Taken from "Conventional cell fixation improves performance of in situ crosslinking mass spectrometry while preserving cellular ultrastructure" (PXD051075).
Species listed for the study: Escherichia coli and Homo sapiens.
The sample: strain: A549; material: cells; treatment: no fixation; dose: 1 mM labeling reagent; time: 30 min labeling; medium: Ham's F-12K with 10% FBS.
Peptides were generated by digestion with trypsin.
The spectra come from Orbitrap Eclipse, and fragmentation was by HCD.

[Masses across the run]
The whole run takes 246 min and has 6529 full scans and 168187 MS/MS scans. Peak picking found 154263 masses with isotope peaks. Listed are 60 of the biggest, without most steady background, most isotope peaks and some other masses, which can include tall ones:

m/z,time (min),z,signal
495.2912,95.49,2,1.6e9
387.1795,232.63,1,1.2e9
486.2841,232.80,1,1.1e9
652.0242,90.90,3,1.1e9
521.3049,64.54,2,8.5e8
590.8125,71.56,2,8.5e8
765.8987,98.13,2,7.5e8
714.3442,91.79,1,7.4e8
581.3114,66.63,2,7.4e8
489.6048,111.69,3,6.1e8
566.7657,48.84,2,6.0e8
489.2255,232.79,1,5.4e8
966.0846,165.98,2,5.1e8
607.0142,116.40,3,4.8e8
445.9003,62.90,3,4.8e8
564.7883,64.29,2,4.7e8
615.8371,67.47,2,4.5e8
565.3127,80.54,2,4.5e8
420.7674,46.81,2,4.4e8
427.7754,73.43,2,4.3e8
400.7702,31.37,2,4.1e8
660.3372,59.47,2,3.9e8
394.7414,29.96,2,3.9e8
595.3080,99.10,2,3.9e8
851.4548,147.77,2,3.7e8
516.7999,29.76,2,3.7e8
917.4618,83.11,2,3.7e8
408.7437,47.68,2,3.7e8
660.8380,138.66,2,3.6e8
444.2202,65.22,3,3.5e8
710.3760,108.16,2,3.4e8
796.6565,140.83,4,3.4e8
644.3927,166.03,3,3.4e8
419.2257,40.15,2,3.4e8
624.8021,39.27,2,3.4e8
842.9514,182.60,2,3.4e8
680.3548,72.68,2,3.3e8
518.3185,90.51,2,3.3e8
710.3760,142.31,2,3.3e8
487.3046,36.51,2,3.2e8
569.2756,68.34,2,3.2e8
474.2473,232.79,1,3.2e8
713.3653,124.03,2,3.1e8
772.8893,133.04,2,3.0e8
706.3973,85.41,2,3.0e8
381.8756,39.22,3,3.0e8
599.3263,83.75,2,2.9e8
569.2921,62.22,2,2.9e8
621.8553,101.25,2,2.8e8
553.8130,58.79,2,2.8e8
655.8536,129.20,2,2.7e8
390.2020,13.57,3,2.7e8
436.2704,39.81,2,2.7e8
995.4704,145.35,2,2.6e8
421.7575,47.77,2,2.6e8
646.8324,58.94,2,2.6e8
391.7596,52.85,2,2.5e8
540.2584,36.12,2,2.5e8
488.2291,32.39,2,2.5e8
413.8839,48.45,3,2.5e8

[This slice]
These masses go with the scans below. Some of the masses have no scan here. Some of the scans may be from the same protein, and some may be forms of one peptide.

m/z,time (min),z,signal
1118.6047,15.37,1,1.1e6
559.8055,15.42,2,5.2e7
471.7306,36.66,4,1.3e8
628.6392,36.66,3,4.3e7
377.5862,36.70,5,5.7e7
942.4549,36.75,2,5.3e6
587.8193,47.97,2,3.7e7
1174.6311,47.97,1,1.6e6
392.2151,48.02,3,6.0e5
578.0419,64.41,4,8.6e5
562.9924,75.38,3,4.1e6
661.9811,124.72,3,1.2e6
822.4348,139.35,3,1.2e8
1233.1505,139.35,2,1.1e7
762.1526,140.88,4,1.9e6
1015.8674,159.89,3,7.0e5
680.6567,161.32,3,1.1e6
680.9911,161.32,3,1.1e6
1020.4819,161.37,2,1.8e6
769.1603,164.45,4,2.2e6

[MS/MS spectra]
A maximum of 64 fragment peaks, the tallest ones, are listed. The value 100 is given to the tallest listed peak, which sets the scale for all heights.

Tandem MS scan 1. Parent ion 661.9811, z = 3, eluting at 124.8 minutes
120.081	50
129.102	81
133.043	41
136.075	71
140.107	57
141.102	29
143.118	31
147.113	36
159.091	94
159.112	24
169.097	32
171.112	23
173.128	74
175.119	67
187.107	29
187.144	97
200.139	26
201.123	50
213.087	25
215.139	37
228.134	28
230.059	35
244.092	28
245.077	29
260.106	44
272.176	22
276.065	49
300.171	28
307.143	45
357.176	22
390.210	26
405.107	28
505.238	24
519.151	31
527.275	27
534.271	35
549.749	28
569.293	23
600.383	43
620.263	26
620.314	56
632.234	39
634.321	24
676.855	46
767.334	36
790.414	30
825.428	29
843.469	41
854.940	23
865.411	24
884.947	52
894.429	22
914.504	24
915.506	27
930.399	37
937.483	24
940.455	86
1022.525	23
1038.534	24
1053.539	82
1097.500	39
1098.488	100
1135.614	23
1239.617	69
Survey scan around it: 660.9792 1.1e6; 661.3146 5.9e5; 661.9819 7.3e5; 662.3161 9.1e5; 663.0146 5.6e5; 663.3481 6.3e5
Call: C[Carbamidomethyl]DENILWLDYKNIC[Carbamidomethyl]K (confidence 99%)
Source protein: Pyruvate kinase PKM (PKM, P14618)
Labelled peaks: {"y1-H2O": 129.102, "a1": 133.043, "immonium Y": 136.075, "y1": 147.113, "immonium W": 159.091, "b2": 276.065, "y2": 307.143, "int. ENI": 357.176, "b3": 405.107, "b4": 519.151, "y8²⁺": 527.275, "y4": 534.271, "y9²⁺": 620.314, "b5": 632.234, "y10²⁺": 676.855, "y12²⁺": 790.414, "y6": 825.428, "y13²⁺": 854.940, "y7": 940.455, "y8": 1053.539, "y9": 1239.617}

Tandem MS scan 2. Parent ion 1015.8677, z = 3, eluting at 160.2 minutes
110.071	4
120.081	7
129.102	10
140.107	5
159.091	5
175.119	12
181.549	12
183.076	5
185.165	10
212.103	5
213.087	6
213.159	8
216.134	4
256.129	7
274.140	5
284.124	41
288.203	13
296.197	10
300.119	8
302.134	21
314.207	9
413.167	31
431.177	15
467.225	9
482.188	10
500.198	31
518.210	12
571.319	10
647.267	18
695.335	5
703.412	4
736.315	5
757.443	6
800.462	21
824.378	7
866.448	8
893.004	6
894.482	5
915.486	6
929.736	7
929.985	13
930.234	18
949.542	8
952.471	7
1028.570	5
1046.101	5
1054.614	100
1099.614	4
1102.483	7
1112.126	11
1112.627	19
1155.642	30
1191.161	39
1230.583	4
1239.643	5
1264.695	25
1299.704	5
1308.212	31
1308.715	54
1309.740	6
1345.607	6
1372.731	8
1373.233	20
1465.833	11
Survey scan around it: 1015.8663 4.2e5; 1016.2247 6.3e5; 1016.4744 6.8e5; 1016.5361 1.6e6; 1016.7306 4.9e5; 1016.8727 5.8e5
Call: [Formyl]-TATESFASDPILYRPVAVALDTKGPEIR (confidence 90%)
Source protein: Pyruvate kinase PKM (PKM, P14618)
Labelled peaks: {"immonium F": 120.081, "y1": 175.119, "b2-H2O": 183.076, "int. DP": 213.087, "a3": 274.140, "b3-H2O": 284.124, "y2": 288.203, "int. SDP": 300.119, "b3": 302.134, "b4-H2O": 413.167, "b4": 431.177, "b5-H2O": 500.198, "b5": 518.210, "y5": 571.319, "b6-H2O": 647.267, "b7": 736.315, "y7": 800.462, "y16²⁺": 893.004, "y8": 915.486, "y17²⁺": 949.542, "y9": 1028.570, "y19-NH3²⁺": 1046.101, "y19²⁺": 1054.614, "y10": 1099.614, "y20²⁺": 1112.126, "y20²⁺ iso1": 1112.627, "y21²⁺": 1155.642, "y22²⁺": 1191.161, "y23²⁺": 1264.695, "y24-NH3²⁺": 1299.704, "y24²⁺": 1308.212, "y24²⁺ iso1": 1308.715, "y25²⁺": 1372.731, "y25²⁺ iso1": 1373.233, "y14": 1465.833}

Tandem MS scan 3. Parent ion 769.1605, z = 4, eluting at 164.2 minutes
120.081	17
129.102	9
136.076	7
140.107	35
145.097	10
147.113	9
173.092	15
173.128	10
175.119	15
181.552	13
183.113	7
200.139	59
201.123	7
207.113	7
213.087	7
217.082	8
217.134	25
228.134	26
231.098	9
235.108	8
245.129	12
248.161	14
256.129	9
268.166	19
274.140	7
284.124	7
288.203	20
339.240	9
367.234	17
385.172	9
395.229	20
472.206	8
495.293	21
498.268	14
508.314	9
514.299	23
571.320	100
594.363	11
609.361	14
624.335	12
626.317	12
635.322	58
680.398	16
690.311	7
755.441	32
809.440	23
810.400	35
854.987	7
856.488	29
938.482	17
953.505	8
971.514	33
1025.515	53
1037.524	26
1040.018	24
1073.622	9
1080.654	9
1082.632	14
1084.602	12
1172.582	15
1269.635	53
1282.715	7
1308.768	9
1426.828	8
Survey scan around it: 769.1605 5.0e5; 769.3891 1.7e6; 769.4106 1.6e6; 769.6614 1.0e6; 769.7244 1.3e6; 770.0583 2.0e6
Call: TATESFASDPILYRPVAVALDTK[Propionyl]GPEIR (confidence 40%)
Source protein: Pyruvate kinase PKM (PKM, P14618), if the peptide is right
Labelled peaks: {"immonium F": 120.081, "immonium Y": 136.076, "a2": 145.097, "b2": 173.092, "y1": 175.119, "b3-H2O": 256.129, "int. PVA": 268.166, "b3": 274.140, "int. GPE": 284.124, "y2": 288.203, "int. PVAV": 367.234, "b4-H2O": 385.172, "b5-H2O": 472.206, "y4": 514.299, "y5": 571.320, "b7-H2O": 690.311, "y6": 755.441, "y7": 856.488, "y8-H2O": 953.505, "y8": 971.514, "y19-H2O²⁺": 1073.622, "y19²⁺": 1082.632, "y9": 1084.602}

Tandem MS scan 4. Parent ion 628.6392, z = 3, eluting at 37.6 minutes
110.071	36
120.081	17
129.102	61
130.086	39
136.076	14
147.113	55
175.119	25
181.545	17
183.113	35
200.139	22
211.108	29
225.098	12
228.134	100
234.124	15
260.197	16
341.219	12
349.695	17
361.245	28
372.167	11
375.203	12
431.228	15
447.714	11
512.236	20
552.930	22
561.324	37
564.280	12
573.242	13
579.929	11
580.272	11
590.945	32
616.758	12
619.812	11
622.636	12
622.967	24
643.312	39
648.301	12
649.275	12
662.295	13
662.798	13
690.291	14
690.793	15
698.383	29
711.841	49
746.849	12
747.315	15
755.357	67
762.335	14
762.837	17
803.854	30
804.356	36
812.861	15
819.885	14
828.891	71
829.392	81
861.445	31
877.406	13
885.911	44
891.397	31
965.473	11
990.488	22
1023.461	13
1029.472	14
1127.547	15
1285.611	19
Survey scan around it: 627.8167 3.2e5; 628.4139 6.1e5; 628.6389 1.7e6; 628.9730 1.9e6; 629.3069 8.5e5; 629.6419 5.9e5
Call: LNFSHGTHEYHAETIK (confidence 99%)
Source protein: Pyruvate kinase PKM (PKM, P14618)
Labelled peaks: {"immonium H": 110.071, "immonium F": 120.081, "y1-H2O": 129.102, "y1-NH3": 130.086, "immonium Y": 136.076, "y1": 147.113, "a2": 200.139, "b2-NH3": 211.108, "int. SH": 225.098, "b2": 228.134, "y2": 260.197, "y6²⁺": 349.695, "y3": 361.245, "int. FSH": 372.167, "b3": 375.203, "y7²⁺": 431.228, "b8²⁺": 447.714, "b9²⁺": 512.236, "y14³⁺": 552.930, "y5": 561.324, "y9²⁺": 564.280, "y15³⁺": 590.945, "parent-H2O³⁺": 622.636, "parent-NH3³⁺": 622.967, "y11²⁺": 643.312, "b11²⁺": 662.295, "b11²⁺ iso1": 662.798, "y6": 698.383, "y12²⁺": 711.841, "y13-NH3²⁺": 746.849, "y13²⁺": 755.357, "b13²⁺": 762.335, "b13²⁺ iso1": 762.837, "b14-H2O²⁺": 803.854, "b14-H2O²⁺ iso1": 804.356, "b14²⁺": 812.861, "y14-H2O²⁺": 819.885, "y14²⁺": 828.891, "y14²⁺ iso1": 829.392, "y7": 861.445, "y15²⁺": 885.911, "y8": 990.488, "b9": 1023.461, "y9": 1127.547, "y11": 1285.611}

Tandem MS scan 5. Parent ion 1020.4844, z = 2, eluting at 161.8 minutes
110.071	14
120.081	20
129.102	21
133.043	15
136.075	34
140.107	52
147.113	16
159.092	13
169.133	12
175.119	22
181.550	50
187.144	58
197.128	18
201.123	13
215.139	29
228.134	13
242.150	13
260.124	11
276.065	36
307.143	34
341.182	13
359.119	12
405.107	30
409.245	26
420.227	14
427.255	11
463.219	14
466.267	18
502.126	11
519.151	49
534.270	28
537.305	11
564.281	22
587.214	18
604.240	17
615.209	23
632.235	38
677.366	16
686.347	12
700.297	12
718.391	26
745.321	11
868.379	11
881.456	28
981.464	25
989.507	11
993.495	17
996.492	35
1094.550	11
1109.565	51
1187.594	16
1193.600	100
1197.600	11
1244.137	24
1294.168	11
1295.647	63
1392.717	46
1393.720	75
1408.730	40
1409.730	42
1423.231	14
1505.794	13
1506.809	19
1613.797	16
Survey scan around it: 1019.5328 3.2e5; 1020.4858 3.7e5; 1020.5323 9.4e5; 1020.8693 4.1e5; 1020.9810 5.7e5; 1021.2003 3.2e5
Relative to scan 1, this peptide measures about 56.03 Da heavier. Recurring here: scan 1's b2, b3, b4, b5, y1, y2 and y4. Shifted by that mass: scan 1's y6 to 881.456, y8 to 1109.565, y9 to 1295.647.
Call: C[Carbamidomethyl]DENILWLDYK[Propionyl]NIC[Carbamidomethyl]K (confidence 90%)
Source protein: Pyruvate kinase PKM (PKM, P14618)
Labelled peaks: {"y1-H2O": 129.102, "a1": 133.043, "immonium Y": 136.075, "y1": 147.113, "immonium W": 159.092, "b2": 276.065, "y2": 307.143, "int. DEN": 359.119, "b3": 405.107, "y3": 420.227, "int. DYK[Propionyl]": 463.219, "b4-NH3": 502.126, "b4": 519.151, "y4": 534.270, "a5": 604.240, "b5-NH3": 615.209, "b5": 632.235, "y5": 718.391, "b6": 745.321, "y6": 881.456, "y8": 1109.565, "y9": 1295.647, "y10": 1408.730, "y10 iso1": 1409.730}

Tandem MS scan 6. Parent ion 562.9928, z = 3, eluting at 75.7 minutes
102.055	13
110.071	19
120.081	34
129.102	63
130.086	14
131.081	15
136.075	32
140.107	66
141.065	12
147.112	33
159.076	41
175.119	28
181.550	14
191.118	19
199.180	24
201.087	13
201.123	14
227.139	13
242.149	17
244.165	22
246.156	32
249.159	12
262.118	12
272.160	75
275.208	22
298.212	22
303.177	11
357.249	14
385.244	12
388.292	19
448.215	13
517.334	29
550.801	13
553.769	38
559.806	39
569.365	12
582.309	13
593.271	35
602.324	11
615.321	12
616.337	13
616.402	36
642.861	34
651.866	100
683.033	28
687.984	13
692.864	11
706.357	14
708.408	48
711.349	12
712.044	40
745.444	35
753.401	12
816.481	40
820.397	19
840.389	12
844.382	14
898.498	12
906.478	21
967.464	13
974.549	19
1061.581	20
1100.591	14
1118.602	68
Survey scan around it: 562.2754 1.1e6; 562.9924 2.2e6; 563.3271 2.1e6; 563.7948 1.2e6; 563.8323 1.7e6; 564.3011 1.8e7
Call: TGLIK[Propionyl]GSGTAEVELKK (confidence 90%)
Source protein: Pyruvate kinase PKM (PKM, P14618)
Labelled peaks: {"immonium E": 102.055, "y1-H2O": 129.102, "y1-NH3": 130.086, "a2": 131.081, "b2-H2O": 141.065, "y1": 147.112, "b2": 159.076, "int. AE": 201.087, "int. K[Propionyl]G": 242.149, "a3": 244.165, "b3": 272.160, "y2": 275.208, "int. IK[Propionyl]": 298.212, "a4": 357.249, "b4": 385.244, "y3": 388.292, "y4": 517.334, "y11-H2O²⁺": 550.801, "y11²⁺": 559.806, "b5": 569.365, "y5": 616.402, "y12-H2O²⁺": 642.861, "y12²⁺": 651.866, "y13²⁺": 708.408, "y6": 745.444, "y7": 816.481, "y9": 974.549, "y10": 1061.581, "y11-H2O": 1100.591, "y11": 1118.602}

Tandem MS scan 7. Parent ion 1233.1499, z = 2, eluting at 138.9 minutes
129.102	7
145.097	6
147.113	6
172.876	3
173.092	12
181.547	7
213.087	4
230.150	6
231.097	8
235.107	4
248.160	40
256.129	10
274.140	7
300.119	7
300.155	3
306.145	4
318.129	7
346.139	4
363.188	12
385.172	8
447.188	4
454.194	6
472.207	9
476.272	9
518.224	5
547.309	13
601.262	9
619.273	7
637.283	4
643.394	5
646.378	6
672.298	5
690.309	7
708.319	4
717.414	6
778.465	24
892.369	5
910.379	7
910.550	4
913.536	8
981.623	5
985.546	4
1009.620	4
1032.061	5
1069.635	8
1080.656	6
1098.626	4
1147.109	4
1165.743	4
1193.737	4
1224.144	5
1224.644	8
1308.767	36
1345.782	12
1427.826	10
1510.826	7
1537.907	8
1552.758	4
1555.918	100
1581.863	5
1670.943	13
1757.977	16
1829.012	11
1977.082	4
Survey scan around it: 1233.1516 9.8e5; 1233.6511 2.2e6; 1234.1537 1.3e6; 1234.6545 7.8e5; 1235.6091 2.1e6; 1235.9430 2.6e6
Call: TATESFASDPILYRPVAVALDTK (confidence 99%)
Source protein: Pyruvate kinase PKM (PKM, P14618)
Labelled peaks: {"y1-H2O": 129.102, "a2": 145.097, "y1": 147.113, "b2": 173.092, "int. DP": 213.087, "y2-H2O": 230.150, "int. TE": 231.097, "int. SF": 235.107, "y2": 248.160, "b3-H2O": 256.129, "b3": 274.140, "int. SDP": 300.119, "int. ALD": 300.155, "int. SFA": 306.145, "int. TES": 318.129, "y3": 363.188, "b4-H2O": 385.172, "b5-H2O": 472.207, "y4": 476.272, "y5": 547.309, "b6-H2O": 619.273, "b6": 637.283, "int. PILYR": 643.394, "y6": 646.378, "b7-H2O": 690.309, "b7": 708.319, "y7": 717.414, "y14²⁺": 778.465, "b9-H2O": 892.369, "b9": 910.379, "y9": 913.536, "y19²⁺": 1032.061, "y10": 1069.635, "y21²⁺": 1147.109, "parent-H2O²⁺": 1224.144, "parent-NH3²⁺": 1224.644, "y12": 1345.782, "y14-H2O": 1537.907, "b14": 1552.758, "y14": 1555.918, "y15": 1670.943, "y16": 1757.977, "y17": 1829.012}

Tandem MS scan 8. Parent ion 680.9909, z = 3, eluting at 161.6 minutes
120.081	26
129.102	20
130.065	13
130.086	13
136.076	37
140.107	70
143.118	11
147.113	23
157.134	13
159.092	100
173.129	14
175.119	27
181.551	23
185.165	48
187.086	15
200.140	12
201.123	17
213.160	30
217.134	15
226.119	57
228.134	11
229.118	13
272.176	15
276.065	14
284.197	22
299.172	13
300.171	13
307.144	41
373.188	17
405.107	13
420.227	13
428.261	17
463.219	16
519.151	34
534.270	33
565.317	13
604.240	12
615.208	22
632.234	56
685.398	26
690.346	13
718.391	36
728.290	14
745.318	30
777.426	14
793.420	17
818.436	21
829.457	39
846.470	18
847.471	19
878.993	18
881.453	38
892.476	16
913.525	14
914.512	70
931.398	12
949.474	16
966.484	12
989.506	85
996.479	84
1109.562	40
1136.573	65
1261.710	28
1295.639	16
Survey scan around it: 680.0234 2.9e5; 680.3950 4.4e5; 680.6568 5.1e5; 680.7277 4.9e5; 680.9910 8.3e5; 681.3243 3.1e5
Call: C[Carbamidomethyl]DENILWLDYK[Propionyl]NIC[Carbamidomethyl]K via the M+1 peak (confidence 90%)
Source protein: Pyruvate kinase PKM (PKM, P14618)
Labelled peaks: {"y1-H2O": 129.102, "y1-NH3": 130.086, "immonium Y": 136.076, "y1": 147.113, "immonium W": 159.092, "b2": 276.065, "y2": 307.144, "b3": 405.107, "y3": 420.227, "int. DYK[Propionyl]": 463.219, "b4": 519.151, "y4": 534.270, "a5": 604.240, "b5-NH3": 615.208, "b5": 632.234, "y5": 718.391, "b6-NH3": 728.290, "b6": 745.318, "y12²⁺": 818.436, "y6": 881.453, "b7": 931.398, "y7": 996.479, "y8": 1109.562, "y9": 1295.639}

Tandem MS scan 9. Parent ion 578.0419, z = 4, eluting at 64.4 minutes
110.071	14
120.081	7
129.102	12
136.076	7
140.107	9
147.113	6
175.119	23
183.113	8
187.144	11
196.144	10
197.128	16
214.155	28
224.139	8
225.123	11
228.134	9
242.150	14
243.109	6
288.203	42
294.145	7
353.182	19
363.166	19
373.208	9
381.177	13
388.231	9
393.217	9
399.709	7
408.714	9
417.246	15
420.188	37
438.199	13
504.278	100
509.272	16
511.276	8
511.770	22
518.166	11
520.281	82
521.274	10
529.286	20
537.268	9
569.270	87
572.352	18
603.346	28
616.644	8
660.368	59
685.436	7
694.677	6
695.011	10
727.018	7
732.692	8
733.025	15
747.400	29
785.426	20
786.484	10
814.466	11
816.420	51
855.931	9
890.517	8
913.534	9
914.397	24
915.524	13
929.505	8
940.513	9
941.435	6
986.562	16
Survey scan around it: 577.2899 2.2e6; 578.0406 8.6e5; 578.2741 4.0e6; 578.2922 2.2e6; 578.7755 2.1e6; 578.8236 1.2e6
Call: LNFSHGTHEYHAETIK[Propionyl]NVR (confidence 40%)
Source protein: Pyruvate kinase PKM (PKM, P14618), if the peptide is right
Labelled peaks: {"immonium H": 110.071, "immonium F": 120.081, "immonium Y": 136.076, "y1": 175.119, "b2": 228.134, "y3": 388.231, "y4": 572.352, "y15³⁺": 616.644, "y5": 685.436, "y17³⁺": 694.677, "y17³⁺ iso1": 695.011, "y18³⁺": 732.692, "y18³⁺ iso1": 733.025, "y6": 786.484, "y14²⁺": 855.931, "y7": 915.524, "y8": 986.562}

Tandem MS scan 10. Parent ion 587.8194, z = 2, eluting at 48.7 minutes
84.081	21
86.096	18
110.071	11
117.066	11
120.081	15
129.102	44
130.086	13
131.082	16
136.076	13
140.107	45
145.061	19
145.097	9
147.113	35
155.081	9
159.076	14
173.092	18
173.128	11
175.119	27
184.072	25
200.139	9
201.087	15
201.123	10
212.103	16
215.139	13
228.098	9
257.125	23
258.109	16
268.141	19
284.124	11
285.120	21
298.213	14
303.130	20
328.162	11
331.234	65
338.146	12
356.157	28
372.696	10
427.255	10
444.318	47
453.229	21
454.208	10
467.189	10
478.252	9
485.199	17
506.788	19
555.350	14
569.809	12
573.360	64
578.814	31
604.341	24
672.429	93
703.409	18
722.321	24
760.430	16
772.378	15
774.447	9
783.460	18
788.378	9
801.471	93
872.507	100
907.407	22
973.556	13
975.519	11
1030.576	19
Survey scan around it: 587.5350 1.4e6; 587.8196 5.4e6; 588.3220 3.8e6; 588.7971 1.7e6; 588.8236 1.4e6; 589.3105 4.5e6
Call: GSGTAEVELK[Propionyl]K (confidence 90%)
Source protein: Pyruvate kinase PKM (PKM, P14618)
Labelled peaks: {"immonium K-NH3": 84.081, "immonium L/I": 86.096, "a2": 117.066, "y1-H2O": 129.102, "y1-NH3": 130.086, "int. GT-CO": 131.082, "b2": 145.061, "int. TA-CO": 145.097, "y1": 147.113, "int. TA-H2O": 155.081, "int. GT": 159.076, "int. TA": 173.092, "b3-H2O": 184.072, "int. AE": 201.087, "b4-H2O": 285.120, "int. LK[Propionyl]": 298.213, "b4": 303.130, "y2": 331.234, "b5-H2O": 356.157, "int. ELK[Propionyl]": 427.255, "y3": 444.318, "b6-H2O": 485.199, "y9-H2O²⁺": 506.788, "y4-H2O": 555.350, "y4": 573.360, "parent-H2O²⁺": 578.814, "y5": 672.429, "y6-H2O": 783.460, "y6": 801.471, "y7": 872.507, "y8": 973.556, "y9": 1030.576}

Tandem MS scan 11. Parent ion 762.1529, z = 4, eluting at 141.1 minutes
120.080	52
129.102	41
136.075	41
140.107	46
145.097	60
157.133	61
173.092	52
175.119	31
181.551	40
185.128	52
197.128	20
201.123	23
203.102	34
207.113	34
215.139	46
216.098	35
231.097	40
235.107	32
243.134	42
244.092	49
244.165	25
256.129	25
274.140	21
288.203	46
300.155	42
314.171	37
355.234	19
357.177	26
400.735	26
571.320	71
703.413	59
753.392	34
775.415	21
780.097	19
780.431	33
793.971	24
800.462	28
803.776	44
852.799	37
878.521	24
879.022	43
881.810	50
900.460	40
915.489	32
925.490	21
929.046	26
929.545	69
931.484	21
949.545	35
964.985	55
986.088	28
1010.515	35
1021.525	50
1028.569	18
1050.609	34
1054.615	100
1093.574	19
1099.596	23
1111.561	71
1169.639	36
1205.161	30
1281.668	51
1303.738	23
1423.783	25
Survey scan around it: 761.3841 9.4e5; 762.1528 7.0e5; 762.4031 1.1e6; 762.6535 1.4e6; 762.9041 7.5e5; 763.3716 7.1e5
The same neutral mass as scan 2, at another charge, but 19 min earlier. A modification may sit on another residue here, which would move the fragments between the two sites. Recurring here: that scan's y1, y2, y5, y7, y8, y9, y17²⁺ and y19²⁺.
Call: TATESFAS[Formyl]DPILYRPVAVALDTKGPEIR (confidence 85%)
Source protein: Pyruvate kinase PKM (PKM, P14618)
Labelled peaks: {"immonium F": 120.080, "immonium Y": 136.075, "a2": 145.097, "int. AL-CO": 157.133, "b2": 173.092, "y1": 175.119, "int. AL": 185.128, "int. PV": 197.128, "int. TE-CO": 203.102, "int. SF-CO": 207.113, "int. EI-CO": 215.139, "int. TE": 231.097, "int. SF": 235.107, "int. EI": 243.134, "b3-H2O": 256.129, "b3": 274.140, "y2": 288.203, "int. ALD": 300.155, "int. AVAL": 355.234, "y7²⁺": 400.735, "y5": 571.320, "y19³⁺": 703.413, "y21³⁺": 780.097, "y21³⁺ iso1": 780.431, "y7": 800.462, "y22³⁺": 803.776, "y23³⁺": 852.799, "y24³⁺": 881.810, "y8": 915.489, "y17²⁺": 949.545, "b18-H2O²⁺": 964.985, "y9": 1028.569, "y19²⁺": 1054.615, "y21²⁺": 1169.639, "y22²⁺": 1205.161}

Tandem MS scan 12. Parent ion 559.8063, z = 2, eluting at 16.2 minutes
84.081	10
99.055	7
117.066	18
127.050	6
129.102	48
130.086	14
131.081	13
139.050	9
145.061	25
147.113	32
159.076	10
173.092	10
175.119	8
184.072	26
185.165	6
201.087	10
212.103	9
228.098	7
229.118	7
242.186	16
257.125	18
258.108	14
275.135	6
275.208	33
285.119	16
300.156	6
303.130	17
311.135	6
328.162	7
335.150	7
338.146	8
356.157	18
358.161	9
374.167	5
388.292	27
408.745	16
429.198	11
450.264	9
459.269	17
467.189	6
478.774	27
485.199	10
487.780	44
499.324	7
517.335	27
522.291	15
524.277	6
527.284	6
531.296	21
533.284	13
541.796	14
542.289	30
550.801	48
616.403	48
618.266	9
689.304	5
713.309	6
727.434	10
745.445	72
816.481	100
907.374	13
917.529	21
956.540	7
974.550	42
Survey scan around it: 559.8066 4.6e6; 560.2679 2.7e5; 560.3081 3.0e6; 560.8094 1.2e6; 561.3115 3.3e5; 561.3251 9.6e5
Against scan 10, the neutral mass is about 56.03 Da lighter. The peaks in common include that scan's b2, b4 and y1. Moved by the same mass: that scan's y2 to 275.208, y3 to 388.292, y4 to 517.335, y5 to 616.403, y6 to 745.445.
Call: GSGTAEVELKK (confidence 99%)
Source protein: Pyruvate kinase PKM (PKM, P14618)
Labelled peaks: {"immonium K-NH3": 84.081, "a2": 117.066, "b2-H2O": 127.050, "y1-H2O": 129.102, "y1-NH3": 130.086, "int. GT-CO": 131.081, "b2": 145.061, "y1": 147.113, "int. GT": 159.076, "int. TA": 173.092, "b3-H2O": 184.072, "int. AE": 201.087, "int. EV": 229.118, "int. LK": 242.186, "a4": 275.135, "y2": 275.208, "b4-H2O": 285.119, "b4": 303.130, "b5-H2O": 356.157, "int. EVE": 358.161, "b5": 374.167, "y3": 388.292, "y7²⁺": 408.745, "y8-H2O²⁺": 450.264, "y8²⁺": 459.269, "y9-H2O²⁺": 478.774, "b6-H2O": 485.199, "y9²⁺": 487.780, "y4-H2O": 499.324, "y4": 517.335, "y10-H2O²⁺": 522.291, "y10²⁺": 531.296, "parent-H2O²⁺": 550.801, "y5": 616.403, "b8-H2O": 713.309, "y6-H2O": 727.434, "y6": 745.445, "y7": 816.481, "y8": 917.529, "y9-H2O": 956.540, "y9": 974.550}
Apparently also in the isolation window: TPTEAPADC[Carbamidomethyl]R (2+, m/z 559.25): y1 175.119, b3 300.156, y2 335.150, b4 429.198, y5 618.266, y6 689.304

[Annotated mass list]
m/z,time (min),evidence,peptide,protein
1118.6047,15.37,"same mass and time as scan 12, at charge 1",GSGTAEVELKK,PKM
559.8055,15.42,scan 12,GSGTAEVELKK,PKM
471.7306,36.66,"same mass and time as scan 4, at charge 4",LNFSHGTHEYHAETIK,PKM
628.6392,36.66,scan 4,LNFSHGTHEYHAETIK,PKM
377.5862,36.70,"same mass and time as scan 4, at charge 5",LNFSHGTHEYHAETIK,PKM
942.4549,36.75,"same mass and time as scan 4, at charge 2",LNFSHGTHEYHAETIK,PKM
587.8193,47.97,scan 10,GSGTAEVELK[Propionyl]K,PKM
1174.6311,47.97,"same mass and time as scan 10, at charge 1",GSGTAEVELK[Propionyl]K,PKM
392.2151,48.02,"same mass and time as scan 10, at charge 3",GSGTAEVELK[Propionyl]K,PKM
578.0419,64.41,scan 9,LNFSHGTHEYHAETIK[Propionyl]NVR (only a guess),"PKM, if the peptide is right"
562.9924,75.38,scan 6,TGLIK[Propionyl]GSGTAEVELKK,PKM
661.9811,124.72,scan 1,C[Carbamidomethyl]DENILWLDYKNIC[Carbamidomethyl]K,PKM
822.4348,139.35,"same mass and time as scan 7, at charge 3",TATESFASDPILYRPVAVALDTK,PKM
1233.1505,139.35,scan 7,TATESFASDPILYRPVAVALDTK,PKM
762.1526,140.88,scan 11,TATESFAS[Formyl]DPILYRPVAVALDTKGPEIR,PKM
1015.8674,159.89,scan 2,[Formyl]-TATESFASDPILYRPVAVALDTKGPEIR,PKM
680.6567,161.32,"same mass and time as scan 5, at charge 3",C[Carbamidomethyl]DENILWLDYK[Propionyl]NIC[Carbamidomethyl]K,PKM
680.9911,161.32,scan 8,C[Carbamidomethyl]DENILWLDYK[Propionyl]NIC[Carbamidomethyl]K via the M+1 peak,PKM
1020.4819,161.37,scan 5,C[Carbamidomethyl]DENILWLDYK[Propionyl]NIC[Carbamidomethyl]K,PKM
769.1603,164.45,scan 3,TATESFASDPILYRPVAVALDTK[Propionyl]GPEIR (only a guess),"PKM, if the peptide is right"

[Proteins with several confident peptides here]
- Scans 1, 2, 4, 5, 6, 7, 8, 10, 11 and 12: 6 peptides of Pyruvate kinase PKM (PKM, P14618). These scans cover residues 74-89, 93-136 and 152-166 of its 531 residues. Scans 3 and 9 may belong here too.